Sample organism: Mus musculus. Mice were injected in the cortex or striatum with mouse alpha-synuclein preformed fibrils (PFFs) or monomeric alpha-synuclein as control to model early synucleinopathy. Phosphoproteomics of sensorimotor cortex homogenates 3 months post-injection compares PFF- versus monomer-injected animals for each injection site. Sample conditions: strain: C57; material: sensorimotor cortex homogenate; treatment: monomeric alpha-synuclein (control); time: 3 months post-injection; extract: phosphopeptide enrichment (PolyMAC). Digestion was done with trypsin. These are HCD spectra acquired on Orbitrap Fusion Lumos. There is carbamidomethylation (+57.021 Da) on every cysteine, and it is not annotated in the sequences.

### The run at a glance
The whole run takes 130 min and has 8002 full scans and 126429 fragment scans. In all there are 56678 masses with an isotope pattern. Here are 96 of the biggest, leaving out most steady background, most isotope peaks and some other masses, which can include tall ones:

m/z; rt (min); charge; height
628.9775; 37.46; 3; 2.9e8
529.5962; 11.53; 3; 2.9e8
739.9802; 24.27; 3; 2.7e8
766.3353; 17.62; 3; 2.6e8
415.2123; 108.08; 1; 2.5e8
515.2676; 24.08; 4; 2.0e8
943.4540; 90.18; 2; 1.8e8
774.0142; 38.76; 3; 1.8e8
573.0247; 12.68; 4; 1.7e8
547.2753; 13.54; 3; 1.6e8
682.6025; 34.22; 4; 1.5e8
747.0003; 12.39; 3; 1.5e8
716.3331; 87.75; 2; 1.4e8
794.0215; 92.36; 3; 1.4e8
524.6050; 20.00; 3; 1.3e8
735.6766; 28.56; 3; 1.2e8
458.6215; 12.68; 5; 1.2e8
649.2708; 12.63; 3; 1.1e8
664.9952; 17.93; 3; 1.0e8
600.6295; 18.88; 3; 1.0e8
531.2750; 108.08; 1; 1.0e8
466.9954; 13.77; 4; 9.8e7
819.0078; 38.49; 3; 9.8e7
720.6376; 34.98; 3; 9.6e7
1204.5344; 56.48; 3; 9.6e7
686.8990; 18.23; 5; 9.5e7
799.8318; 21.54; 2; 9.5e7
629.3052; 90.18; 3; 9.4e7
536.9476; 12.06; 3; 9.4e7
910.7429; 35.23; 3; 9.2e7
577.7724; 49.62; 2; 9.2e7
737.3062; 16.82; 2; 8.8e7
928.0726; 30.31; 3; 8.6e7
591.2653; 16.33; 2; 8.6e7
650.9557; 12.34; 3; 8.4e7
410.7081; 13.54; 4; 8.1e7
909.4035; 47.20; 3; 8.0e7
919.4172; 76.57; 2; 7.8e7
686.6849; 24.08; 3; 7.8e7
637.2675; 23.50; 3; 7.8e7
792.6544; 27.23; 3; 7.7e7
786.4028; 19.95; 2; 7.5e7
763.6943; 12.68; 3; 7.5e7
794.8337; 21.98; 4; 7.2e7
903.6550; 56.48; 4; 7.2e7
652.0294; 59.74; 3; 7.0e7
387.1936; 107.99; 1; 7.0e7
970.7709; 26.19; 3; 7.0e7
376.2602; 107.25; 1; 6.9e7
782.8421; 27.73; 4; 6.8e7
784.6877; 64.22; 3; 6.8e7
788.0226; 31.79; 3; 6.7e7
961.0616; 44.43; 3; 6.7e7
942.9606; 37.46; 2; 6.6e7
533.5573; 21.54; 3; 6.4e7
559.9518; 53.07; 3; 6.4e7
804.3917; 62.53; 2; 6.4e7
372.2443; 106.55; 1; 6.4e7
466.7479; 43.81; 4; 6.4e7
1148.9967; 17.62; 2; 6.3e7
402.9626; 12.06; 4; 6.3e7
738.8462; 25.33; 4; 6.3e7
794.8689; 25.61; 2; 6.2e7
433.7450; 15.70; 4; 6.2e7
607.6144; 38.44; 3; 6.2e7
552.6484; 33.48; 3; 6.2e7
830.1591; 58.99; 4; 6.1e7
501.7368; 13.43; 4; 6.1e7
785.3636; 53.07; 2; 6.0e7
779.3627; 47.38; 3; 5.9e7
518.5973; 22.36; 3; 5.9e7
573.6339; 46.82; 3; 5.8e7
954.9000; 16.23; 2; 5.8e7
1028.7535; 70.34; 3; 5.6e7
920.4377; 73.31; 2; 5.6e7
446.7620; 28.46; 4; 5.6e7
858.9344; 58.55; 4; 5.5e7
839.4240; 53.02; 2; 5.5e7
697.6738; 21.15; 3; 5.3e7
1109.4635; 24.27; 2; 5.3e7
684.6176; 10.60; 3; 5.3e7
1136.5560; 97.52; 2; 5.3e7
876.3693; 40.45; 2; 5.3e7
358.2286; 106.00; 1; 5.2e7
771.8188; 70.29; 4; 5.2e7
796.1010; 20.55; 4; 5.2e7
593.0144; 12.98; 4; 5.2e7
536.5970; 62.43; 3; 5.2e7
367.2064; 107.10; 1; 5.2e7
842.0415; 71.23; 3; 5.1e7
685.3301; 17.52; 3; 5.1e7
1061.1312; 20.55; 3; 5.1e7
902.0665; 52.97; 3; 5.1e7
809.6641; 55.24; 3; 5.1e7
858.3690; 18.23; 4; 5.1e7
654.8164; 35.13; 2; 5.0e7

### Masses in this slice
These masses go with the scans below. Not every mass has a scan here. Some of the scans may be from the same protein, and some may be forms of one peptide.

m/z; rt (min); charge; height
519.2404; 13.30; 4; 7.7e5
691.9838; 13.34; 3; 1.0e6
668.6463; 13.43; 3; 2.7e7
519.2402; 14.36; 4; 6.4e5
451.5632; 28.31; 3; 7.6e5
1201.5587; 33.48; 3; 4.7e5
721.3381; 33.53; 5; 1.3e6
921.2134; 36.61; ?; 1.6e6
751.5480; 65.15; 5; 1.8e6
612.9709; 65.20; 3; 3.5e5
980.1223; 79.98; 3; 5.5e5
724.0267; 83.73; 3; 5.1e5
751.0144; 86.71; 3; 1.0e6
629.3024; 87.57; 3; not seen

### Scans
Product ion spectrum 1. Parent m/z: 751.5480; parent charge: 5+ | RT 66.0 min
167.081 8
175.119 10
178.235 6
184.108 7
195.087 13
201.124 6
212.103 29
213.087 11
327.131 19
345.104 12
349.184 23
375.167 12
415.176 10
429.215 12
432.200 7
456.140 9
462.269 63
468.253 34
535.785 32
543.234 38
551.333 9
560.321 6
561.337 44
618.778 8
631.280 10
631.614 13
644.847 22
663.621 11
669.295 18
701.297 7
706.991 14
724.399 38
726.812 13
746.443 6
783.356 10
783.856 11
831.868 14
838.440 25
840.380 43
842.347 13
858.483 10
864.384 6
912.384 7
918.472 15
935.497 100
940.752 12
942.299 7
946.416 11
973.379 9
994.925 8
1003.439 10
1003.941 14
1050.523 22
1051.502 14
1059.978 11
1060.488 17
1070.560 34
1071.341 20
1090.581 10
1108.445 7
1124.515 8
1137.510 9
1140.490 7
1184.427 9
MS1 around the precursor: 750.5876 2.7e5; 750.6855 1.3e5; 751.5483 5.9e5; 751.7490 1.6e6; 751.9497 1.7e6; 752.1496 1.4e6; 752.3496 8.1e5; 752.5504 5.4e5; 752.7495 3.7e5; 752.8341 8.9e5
Interpreted peaks: 935.50 y8 | 462.27 y4 | 561.34 y5 | 840.38 b15++ | 724.40 y6 | 543.23 b5 | 468.25 y8++ | 212.10 int. NP | 838.44 y7 | 349.18 y3 | 1050.52 y9 | 327.13 int. NPD | 669.30 b12++ | 1060.49 b19++ isotope | 918.47 y8-NH3 | 706.99 b19+++ | 831.87 b15-NH3++ | 1003.94 b18++ isotope | 726.81 b13++ | 195.09 b2 | 842.35 b8 | 631.61 b17+++ isotope | 375.17 int. PNY | 345.10 int. GGDD | 1059.98 b19++ | 783.86 b14++ isotope | 946.42 b17++ | 213.09 int. PD | 415.18 b4 | 175.12 y1 | 631.28 b17+++ | 1003.44 b18++ | 783.36 b14++ | 618.78 b11++ | 994.93 b18-NH3++ | 184.11 int. NP-CO | 1108.45 b10 | 201.12 int. LS | 864.38 b24+++
Call: HGGYQPSDEHKTDLNPDNLQGGDDLDPNYVLSSR
Probability: 0.99
Source protein: Creatine kinase B-type (Ckb, Q04447)

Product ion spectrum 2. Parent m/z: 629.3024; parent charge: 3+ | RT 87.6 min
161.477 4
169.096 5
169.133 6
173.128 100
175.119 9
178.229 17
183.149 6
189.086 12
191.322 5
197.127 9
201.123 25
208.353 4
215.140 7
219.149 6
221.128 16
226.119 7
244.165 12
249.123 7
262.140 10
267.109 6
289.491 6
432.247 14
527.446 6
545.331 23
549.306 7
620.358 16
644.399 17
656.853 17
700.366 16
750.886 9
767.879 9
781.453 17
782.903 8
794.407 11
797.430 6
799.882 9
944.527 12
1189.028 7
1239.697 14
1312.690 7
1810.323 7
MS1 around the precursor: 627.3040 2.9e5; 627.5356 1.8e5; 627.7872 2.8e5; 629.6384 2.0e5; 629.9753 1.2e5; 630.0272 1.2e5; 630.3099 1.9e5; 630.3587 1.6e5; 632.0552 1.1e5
Interpreted peaks: 173.13 a2 | 201.12 b2 | 545.33 y5 | 781.45 y7 | 644.40 y6 | 656.85 y12-H3PO4++ | 700.37 y13-H3PO4++ | 432.25 y4 | 944.53 y8 | 189.09 int. ST | 794.41 y15-H3PO4++ | 262.14 y2 | 799.88 y14++ | 750.89 y14-H3PO4++ | 1312.69 y12-H3PO4
Call: SLSTSGES[Phospho]LYHVLGLDK
Probability: 0.90
Also possible: SLSTS[Phospho]GESLYHVLGLDK (prob. 0.05)
Too few site-determining ions to place the modification firmly.
Source protein: DnaJ homolog subfamily C member 5 (Dnajc5, P60904)

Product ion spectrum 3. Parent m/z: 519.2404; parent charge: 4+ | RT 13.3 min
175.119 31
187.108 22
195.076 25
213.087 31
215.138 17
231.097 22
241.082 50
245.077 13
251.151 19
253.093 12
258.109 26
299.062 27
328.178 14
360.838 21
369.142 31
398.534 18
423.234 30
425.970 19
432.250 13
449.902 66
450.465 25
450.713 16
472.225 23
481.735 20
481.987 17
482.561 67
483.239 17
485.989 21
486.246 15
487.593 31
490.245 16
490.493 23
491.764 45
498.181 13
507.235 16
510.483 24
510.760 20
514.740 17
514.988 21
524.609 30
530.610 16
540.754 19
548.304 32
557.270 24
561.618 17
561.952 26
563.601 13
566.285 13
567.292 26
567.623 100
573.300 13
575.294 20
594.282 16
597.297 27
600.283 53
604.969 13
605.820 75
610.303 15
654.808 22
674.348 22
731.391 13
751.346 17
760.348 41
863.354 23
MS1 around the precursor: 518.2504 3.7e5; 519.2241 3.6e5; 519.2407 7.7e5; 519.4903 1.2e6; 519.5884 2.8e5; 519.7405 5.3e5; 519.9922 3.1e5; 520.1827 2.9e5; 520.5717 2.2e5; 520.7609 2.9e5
Interpreted peaks: 605.82 y10-H3PO4++ | 482.56 y11+++ | 241.08 b2-H2O | 491.76 y8-H3PO4++ | 548.30 y9-H3PO4++ | 175.12 y1 | 369.14 b3-H2O | 423.23 y7-H3PO4++ | 597.30 y9++ | 472.23 y7++ | 863.35 b7-H2O | 674.35 y11-H3PO4++ | 654.81 y10++ | 231.10 a2 | 514.99 parent-NH3++++ | 360.84 y8+++ | 540.75 y8++ | 398.53 y9+++ | 514.74 parent-H2O++++ | 432.25 y3 | 498.18 b4-H2O
Call: EEQELHDIHSTRS[Phospho]KER
Probability: 0.45
Also possible: EEQELHDIHS[Phospho]TRSKER (prob. 0.25); EEQELHDIHST[Phospho]RSKER (prob. 0.20)
Too few site-determining ions to place the modification firmly.
Source protein: Neuronal membrane glycoprotein M6-a (Gpm6a, P35802)

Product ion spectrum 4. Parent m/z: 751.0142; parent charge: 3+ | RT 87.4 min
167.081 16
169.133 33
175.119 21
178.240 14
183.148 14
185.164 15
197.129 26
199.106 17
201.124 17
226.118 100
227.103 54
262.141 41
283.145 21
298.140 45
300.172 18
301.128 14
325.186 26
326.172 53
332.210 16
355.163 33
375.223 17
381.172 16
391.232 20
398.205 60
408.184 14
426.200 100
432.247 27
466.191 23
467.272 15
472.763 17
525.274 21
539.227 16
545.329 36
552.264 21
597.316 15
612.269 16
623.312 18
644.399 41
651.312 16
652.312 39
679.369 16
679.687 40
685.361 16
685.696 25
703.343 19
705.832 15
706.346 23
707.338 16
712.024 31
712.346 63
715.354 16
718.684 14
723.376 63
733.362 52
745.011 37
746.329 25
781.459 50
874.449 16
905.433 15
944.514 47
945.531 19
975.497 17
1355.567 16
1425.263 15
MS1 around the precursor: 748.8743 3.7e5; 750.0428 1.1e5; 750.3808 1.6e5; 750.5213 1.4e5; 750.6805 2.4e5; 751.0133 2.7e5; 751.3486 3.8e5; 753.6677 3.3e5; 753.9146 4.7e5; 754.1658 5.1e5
Interpreted peaks: 781.46 y7 | 944.51 y8 | 644.40 y6 | 262.14 y2 | 745.01 parent-NH3+++ | 545.33 y5 | 432.25 y4 | 391.23 y7++ | 472.76 y8++ | 375.22 y3 | 467.27 b4-H2O | 705.83 y12++
Call: QRSLS[Phospho]TSGES[Phospho]LYHVLGLDK as its M+1 isotope
Probability: 0.25
Also possible: QRS[Phospho]LSTSGES[Phospho]LYHVLGLDK as its M+1 isotope (prob. 0.20); QRSLSTS[Phospho]GES[Phospho]LYHVLGLDK as its M+1 isotope (prob. 0.10); QRSLST[Phospho]SGES[Phospho]LYHVLGLDK as its M+1 isotope (prob. 0.10)
Too few site-determining ions to place the modification firmly.
Source protein: DnaJ homolog subfamily C member 5 (Dnajc5, P60904), if the peptide is right

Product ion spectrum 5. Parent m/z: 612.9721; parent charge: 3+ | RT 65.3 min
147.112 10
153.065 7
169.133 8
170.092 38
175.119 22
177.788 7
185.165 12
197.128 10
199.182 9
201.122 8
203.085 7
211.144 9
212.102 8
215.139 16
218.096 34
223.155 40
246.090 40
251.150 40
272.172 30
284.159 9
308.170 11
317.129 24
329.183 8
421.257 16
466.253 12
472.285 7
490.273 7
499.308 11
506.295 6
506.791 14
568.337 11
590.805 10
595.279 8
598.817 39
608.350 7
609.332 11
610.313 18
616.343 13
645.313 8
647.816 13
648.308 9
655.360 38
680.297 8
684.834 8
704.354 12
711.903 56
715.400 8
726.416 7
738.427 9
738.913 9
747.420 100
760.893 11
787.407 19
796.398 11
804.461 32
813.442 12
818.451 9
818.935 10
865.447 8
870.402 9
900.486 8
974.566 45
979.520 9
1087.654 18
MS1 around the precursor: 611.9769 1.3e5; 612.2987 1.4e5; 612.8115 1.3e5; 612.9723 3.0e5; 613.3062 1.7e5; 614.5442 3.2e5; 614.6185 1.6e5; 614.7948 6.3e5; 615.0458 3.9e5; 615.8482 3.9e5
Interpreted peaks: 747.42 y13-H3PO4++ | 711.90 y12-H3PO4++ | 246.09 b2 | 598.82 y10-H3PO4++ | 655.36 y11-H3PO4++ | 218.10 a2 | 317.13 b3 | 175.12 y1 | 787.41 y13-H2O++ | 647.82 y10++ | 704.35 y11++ | 499.31 y4 | 796.40 y13++ | 760.89 y12++ | 568.34 y5-H3PO4 | 648.31 y5-H2O | 329.18 int. LSQ | 201.12 int. LS | 595.28 y9-H2O++ | 203.09 int. MA
Call: NMALLSQLYHS[Phospho]PARR
Probability: 0.85
Also possible: NMALLS[Phospho]QLYHSPARR (prob. 0.10)
Too few site-determining ions to place the modification firmly.
Source protein: ELAV-like protein 1 (Elavl1, P70372)

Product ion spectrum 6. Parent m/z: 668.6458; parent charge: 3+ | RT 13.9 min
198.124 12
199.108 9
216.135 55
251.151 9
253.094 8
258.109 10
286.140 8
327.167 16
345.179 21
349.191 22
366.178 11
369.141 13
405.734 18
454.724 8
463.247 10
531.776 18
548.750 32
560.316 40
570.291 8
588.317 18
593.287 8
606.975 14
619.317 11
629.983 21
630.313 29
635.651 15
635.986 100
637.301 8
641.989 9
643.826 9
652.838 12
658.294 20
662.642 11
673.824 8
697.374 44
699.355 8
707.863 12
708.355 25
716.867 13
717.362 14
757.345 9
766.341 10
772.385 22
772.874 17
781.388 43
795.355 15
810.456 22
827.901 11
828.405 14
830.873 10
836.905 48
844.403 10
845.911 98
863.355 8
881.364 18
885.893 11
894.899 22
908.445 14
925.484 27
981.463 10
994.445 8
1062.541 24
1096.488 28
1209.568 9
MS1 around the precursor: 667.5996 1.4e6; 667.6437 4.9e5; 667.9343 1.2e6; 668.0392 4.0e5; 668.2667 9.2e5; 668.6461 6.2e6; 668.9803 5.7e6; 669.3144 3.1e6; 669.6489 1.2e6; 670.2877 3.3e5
Interpreted peaks: 635.99 parent-H3PO4+++ | 845.91 y14-H3PO4++ | 216.14 b2 | 836.91 b14-H3PO4++ | 697.37 y6-H3PO4 | 781.39 y13-H3PO4++ | 560.32 y5-H3PO4 | 548.75 b9++ | 1096.49 b9 | 925.48 y8-H3PO4 | 1062.54 y9-H3PO4 | 349.19 y6-H3PO4++ | 810.46 y7-H3PO4 | 894.90 y14++ | 345.18 b3 | 658.29 y5 | 588.32 y10-H3PO4++ | 531.78 y9-H3PO4++ | 405.73 y7-H3PO4++ | 327.17 b3-H2O | 795.36 y6 | 908.45 y7 | 717.36 y12-H3PO4++ isotope | 716.87 y12-H3PO4++ | 652.84 y11-H3PO4++ | 198.12 b2-H2O | 662.64 parent-H2O+++ | 885.89 b14++ | 366.18 int. LHD | 258.11 int. EQ | 981.46 b8 | 844.40 b7 | 463.25 y8-H3PO4++ | 1209.57 b10 | 199.11 b2-NH3 | 251.15 int. LH | 757.35 y12-NH3++ | 253.09 int. HD | 454.72 y7++ | 637.30 y10++ | 673.82 b11++
Call: SKEEQELHDIHST[Phospho]RSK
Probability: 0.65
Also possible: SKEEQELHDIHS[Phospho]TRSK (prob. 0.30)
Too few site-determining ions to place the modification firmly.
Source protein: Neuronal membrane glycoprotein M6-a (Gpm6a, P35802)

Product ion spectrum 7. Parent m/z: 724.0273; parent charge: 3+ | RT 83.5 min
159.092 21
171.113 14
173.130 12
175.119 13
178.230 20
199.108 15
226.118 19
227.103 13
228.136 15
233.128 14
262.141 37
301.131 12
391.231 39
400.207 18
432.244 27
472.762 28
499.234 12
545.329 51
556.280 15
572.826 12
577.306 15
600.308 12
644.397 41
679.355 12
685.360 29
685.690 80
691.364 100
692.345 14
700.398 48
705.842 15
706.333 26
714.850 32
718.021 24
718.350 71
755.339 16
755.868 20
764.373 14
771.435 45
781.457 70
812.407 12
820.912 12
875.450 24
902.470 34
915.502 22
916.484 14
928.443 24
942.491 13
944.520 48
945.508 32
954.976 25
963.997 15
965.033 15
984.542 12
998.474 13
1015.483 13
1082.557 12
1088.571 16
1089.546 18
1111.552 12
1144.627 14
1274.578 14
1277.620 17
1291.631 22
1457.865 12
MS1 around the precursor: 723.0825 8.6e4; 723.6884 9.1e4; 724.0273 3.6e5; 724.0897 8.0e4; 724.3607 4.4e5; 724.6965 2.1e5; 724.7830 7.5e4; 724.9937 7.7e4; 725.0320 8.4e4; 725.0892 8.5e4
Interpreted peaks: 691.36 parent-H3PO4+++ | 718.35 parent-NH3+++ | 781.46 y7 | 545.33 y5 | 944.52 y8 | 644.40 y6 | 391.23 y7++ | 262.14 y2 | 714.85 b13-H3PO4++ | 472.76 y8++ | 432.24 y4 | 954.98 b17++ | 718.02 parent-H2O+++ | 928.44 b9-H3PO4 | 1291.63 b12-H3PO4 | 400.21 b8-H3PO4++ | 1144.63 y10 | 171.11 int. LG | 764.37 b14-H3PO4++ | 1015.48 b10-H3PO4 | 572.83 y10++ | 820.91 b15-H3PO4++ | 301.13 int. YH
Call: QRSLS[Phospho]TSGESLYHVLGLDK
Probability: 0.35
Also possible: QRS[Phospho]LSTSGESLYHVLGLDK (prob. 0.25); QRSLSTS[Phospho]GESLYHVLGLDK (prob. 0.20); QRSLST[Phospho]SGESLYHVLGLDK (prob. 0.15)
Too few site-determining ions to place the modification firmly.
Source protein: DnaJ homolog subfamily C member 5 (Dnajc5, P60904)

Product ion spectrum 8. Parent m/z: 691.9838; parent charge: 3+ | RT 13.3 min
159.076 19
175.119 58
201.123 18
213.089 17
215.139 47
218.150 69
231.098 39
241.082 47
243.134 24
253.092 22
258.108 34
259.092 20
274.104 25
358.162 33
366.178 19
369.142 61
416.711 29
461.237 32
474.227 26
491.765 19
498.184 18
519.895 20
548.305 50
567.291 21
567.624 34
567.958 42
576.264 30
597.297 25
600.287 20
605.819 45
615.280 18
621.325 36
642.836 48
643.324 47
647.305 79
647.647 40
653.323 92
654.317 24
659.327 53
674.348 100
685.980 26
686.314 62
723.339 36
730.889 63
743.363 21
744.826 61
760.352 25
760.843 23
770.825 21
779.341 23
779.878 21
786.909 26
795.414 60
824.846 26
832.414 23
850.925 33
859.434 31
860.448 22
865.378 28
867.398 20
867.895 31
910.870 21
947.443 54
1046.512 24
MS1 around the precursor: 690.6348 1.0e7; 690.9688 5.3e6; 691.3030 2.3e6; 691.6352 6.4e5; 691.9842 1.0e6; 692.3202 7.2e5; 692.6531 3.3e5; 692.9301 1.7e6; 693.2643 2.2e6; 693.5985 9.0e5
Interpreted peaks: 674.35 y11-H3PO4++ | 730.89 y12-H3PO4++ | 686.31 parent-NH3+++ | 369.14 b3-H2O | 795.41 y13-H3PO4++ | 175.12 y1 | 659.33 parent-H3PO4+++ | 548.31 y9-H3PO4++ | 241.08 b2-H2O | 605.82 y10-H3PO4++ | 231.10 a2 | 723.34 y11++ | 859.43 y14-H3PO4++ | 685.98 parent-H2O+++ | 597.30 y9++ | 779.88 y12++ | 259.09 b2 | 366.18 int. LHD | 491.77 y8-H3PO4++ | 498.18 b4-H2O
Call: EEQELHDIHS[Phospho]TRSKER
Probability: 0.50
Also possible: EEQELHDIHSTRS[Phospho]KER (prob. 0.35); EEQELHDIHST[Phospho]RSKER (prob. 0.15)
Too few site-determining ions to place the modification firmly.
Source protein: Neuronal membrane glycoprotein M6-a (Gpm6a, P35802)

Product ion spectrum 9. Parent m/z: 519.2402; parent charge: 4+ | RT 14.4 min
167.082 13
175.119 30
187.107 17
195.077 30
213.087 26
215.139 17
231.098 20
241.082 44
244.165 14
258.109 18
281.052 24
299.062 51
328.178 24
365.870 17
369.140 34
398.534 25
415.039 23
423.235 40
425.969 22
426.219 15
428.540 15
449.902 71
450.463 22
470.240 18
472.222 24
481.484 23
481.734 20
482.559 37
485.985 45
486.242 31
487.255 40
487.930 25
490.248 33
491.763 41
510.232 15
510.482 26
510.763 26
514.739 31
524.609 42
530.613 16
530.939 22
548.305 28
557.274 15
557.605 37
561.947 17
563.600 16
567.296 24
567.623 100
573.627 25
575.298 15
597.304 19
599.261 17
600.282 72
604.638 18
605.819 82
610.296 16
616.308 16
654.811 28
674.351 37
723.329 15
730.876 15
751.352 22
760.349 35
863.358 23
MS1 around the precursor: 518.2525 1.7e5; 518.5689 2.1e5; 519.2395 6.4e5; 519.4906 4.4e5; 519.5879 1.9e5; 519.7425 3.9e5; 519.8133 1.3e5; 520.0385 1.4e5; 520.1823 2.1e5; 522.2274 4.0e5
Interpreted peaks: 605.82 y10-H3PO4++ | 241.08 b2-H2O | 491.76 y8-H3PO4++ | 423.24 y7-H3PO4++ | 674.35 y11-H3PO4++ | 482.56 y11+++ | 369.14 b3-H2O | 514.74 parent-H2O++++ | 175.12 y1 | 654.81 y10++ | 548.31 y9-H3PO4++ | 398.53 y9+++ | 472.22 y7++ | 863.36 b7-H2O | 231.10 a2 | 597.30 y9++ | 599.26 y4 | 730.88 y12-H3PO4++ | 723.33 y11++
Call: EEQELHDIHSTRS[Phospho]KER
Probability: 0.65
Also possible: EEQELHDIHS[Phospho]TRSKER (prob. 0.20); EEQELHDIHST[Phospho]RSKER (prob. 0.15)
Too few site-determining ions to place the modification firmly.
Source protein: Neuronal membrane glycoprotein M6-a (Gpm6a, P35802)

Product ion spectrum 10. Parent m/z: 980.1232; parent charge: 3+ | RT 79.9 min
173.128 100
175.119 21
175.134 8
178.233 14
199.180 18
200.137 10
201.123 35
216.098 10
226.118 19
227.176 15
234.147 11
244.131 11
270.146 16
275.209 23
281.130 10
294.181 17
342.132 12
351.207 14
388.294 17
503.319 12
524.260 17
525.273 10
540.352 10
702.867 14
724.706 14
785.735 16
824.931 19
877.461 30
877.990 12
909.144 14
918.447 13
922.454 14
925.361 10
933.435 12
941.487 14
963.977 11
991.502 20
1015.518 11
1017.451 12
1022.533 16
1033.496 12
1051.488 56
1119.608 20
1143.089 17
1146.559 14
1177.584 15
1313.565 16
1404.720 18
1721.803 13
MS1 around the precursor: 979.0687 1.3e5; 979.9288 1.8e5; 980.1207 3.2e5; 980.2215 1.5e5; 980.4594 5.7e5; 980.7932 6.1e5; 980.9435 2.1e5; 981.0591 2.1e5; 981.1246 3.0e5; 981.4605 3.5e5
Interpreted peaks: 173.13 a2 | 201.12 b2 | 877.46 y8 | 275.21 y2 | 991.50 y9 | 1119.61 y10 | 1404.72 y13 | 1143.09 y21-H3PO4++ | 388.29 y3 | 270.15 b3-H3PO4 | 702.87 y13++ | 503.32 y4
Call: SLS[Phospho]TSGES[Phospho]LYHVLGLDKNATSDDIKK
Probability: 0.40
Also possible: SLSTS[Phospho]GES[Phospho]LYHVLGLDKNATSDDIKK (prob. 0.20); SLST[Phospho]SGES[Phospho]LYHVLGLDKNATSDDIKK (prob. 0.05); SLS[Phospho]TS[Phospho]GESLYHVLGLDKNATSDDIKK (prob. 0.05)
Too few site-determining ions to place the modification firmly.
Source protein: DnaJ homolog subfamily C member 5 (Dnajc5, P60904), if the peptide is right

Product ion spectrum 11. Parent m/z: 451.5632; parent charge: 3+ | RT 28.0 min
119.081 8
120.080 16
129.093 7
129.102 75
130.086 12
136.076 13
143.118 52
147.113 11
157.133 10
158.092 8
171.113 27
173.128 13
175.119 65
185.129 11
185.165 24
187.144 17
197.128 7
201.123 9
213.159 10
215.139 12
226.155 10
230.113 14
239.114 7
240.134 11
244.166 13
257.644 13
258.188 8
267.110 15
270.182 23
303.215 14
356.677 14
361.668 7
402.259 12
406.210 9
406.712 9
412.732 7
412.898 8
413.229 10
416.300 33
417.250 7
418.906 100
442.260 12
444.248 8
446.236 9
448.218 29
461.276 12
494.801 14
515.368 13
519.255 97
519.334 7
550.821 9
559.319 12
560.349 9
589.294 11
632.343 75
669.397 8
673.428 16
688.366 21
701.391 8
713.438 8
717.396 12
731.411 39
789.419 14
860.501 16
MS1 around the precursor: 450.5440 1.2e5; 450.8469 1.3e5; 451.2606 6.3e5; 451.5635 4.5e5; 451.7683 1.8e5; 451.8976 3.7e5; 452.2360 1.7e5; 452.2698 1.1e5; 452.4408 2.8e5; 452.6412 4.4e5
Interpreted peaks: 418.91 parent-H3PO4+++ | 175.12 y1 | 416.30 y3 | 120.08 imm F | 860.50 y7-H3PO4 | 267.11 b2 | 494.80 y8-H3PO4++ | 303.22 y2 | 515.37 y4 | 559.32 y9-H3PO4++ | 406.71 y6++ isotope | 406.21 y6++ | 158.09 y1-NH3 | 713.44 y6-H3PO4 | 258.19 y4++ | 239.11 a2
Call: HEKFS[Phospho]EVLKR
Probability: 0.99
Source protein: Creatine kinase B-type (Ckb, Q04447)

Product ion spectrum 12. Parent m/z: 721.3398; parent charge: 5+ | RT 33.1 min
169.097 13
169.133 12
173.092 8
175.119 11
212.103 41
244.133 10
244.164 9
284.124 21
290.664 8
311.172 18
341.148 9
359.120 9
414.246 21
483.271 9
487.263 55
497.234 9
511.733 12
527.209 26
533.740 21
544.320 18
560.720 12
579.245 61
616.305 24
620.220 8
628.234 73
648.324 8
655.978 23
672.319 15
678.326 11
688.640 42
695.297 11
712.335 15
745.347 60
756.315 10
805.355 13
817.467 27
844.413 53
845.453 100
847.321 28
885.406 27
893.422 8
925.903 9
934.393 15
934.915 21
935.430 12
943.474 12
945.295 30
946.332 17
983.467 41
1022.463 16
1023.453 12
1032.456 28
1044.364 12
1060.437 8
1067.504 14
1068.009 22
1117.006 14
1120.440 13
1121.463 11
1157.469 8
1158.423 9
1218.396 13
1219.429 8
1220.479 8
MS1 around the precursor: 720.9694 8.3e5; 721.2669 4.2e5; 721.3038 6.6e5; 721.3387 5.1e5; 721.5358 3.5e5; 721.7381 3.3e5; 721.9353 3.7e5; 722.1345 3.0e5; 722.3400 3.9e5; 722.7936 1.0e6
Interpreted peaks: 688.64 y19+++ | 983.47 y19-H3PO4++ | 212.10 b3-H2O | 1032.46 y19++ | 885.41 y17-H3PO4++ | 527.21 int. PADGAD | 1068.01 y21-H3PO4++ isotope | 284.12 int. PAD | 544.32 y5 | 934.39 y17++ | 1067.50 y21-H3PO4++ | 805.36 y15++ | 1023.45 y19-H2O++ | 175.12 y1 | 359.12 int. DGAD | 483.27 b5 | 341.15 int. PADG | 648.32 y13-H3PO4++ | 290.66 b6++
Call: ASAPRPPPAPADGADPAPVEESEARPDGEGS[Phospho]PSKGR
Probability: 0.85
Source protein: Breakpoint cluster region protein (Bcr, Q6PAJ1)

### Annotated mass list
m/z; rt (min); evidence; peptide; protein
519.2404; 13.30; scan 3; EEQELHDIHSTRS[Phospho]KER (site uncertain); Gpm6a
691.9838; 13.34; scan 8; EEQELHDIHS[Phospho]TRSKER (site uncertain); Gpm6a
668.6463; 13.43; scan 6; SKEEQELHDIHST[Phospho]RSK (site uncertain); Gpm6a
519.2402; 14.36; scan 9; EEQELHDIHSTRS[Phospho]KER (site uncertain); Gpm6a
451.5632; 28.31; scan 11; HEKFS[Phospho]EVLKR; Ckb
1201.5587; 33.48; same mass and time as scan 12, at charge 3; ASAPRPPPAPADGADPAPVEESEARPDGEGS[Phospho]PSKGR; Bcr
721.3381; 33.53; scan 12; ASAPRPPPAPADGADPAPVEESEARPDGEGS[Phospho]PSKGR; Bcr
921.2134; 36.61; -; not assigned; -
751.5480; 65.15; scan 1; HGGYQPSDEHKTDLNPDNLQGGDDLDPNYVLSSR; Ckb
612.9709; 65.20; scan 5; NMALLSQLYHS[Phospho]PARR (site uncertain); Elavl1
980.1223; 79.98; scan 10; SLS[Phospho]TSGES[Phospho]LYHVLGLDKNATSDDIKK (only a guess); Dnajc5, if the peptide is right
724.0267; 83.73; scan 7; QRSLS[Phospho]TSGESLYHVLGLDK (site uncertain); Dnajc5
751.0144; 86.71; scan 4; QRSLS[Phospho]TSGES[Phospho]LYHVLGLDK as its M+1 isotope (only a guess); Dnajc5, if the peptide is right
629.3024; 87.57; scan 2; SLSTSGES[Phospho]LYHVLGLDK (site uncertain); Dnajc5

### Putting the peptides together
- Scans 1 and 11: 2 peptides of Creatine kinase B-type (Ckb, Q04447). These scans cover residues 97-130 and 305-314 of its 381 residues.
- Scans 2 and 7: 2 peptides of DnaJ homolog subfamily C member 5 (Dnajc5, P60904). These scans cover residues 6-24 of its 198 residues. Scans 4 and 10 may belong here too.
- Scans 3, 6, 8 and 9: 2 peptides of Neuronal membrane glycoprotein M6-a (Gpm6a, P35802). These scans cover residues 256-273 of its 278 residues.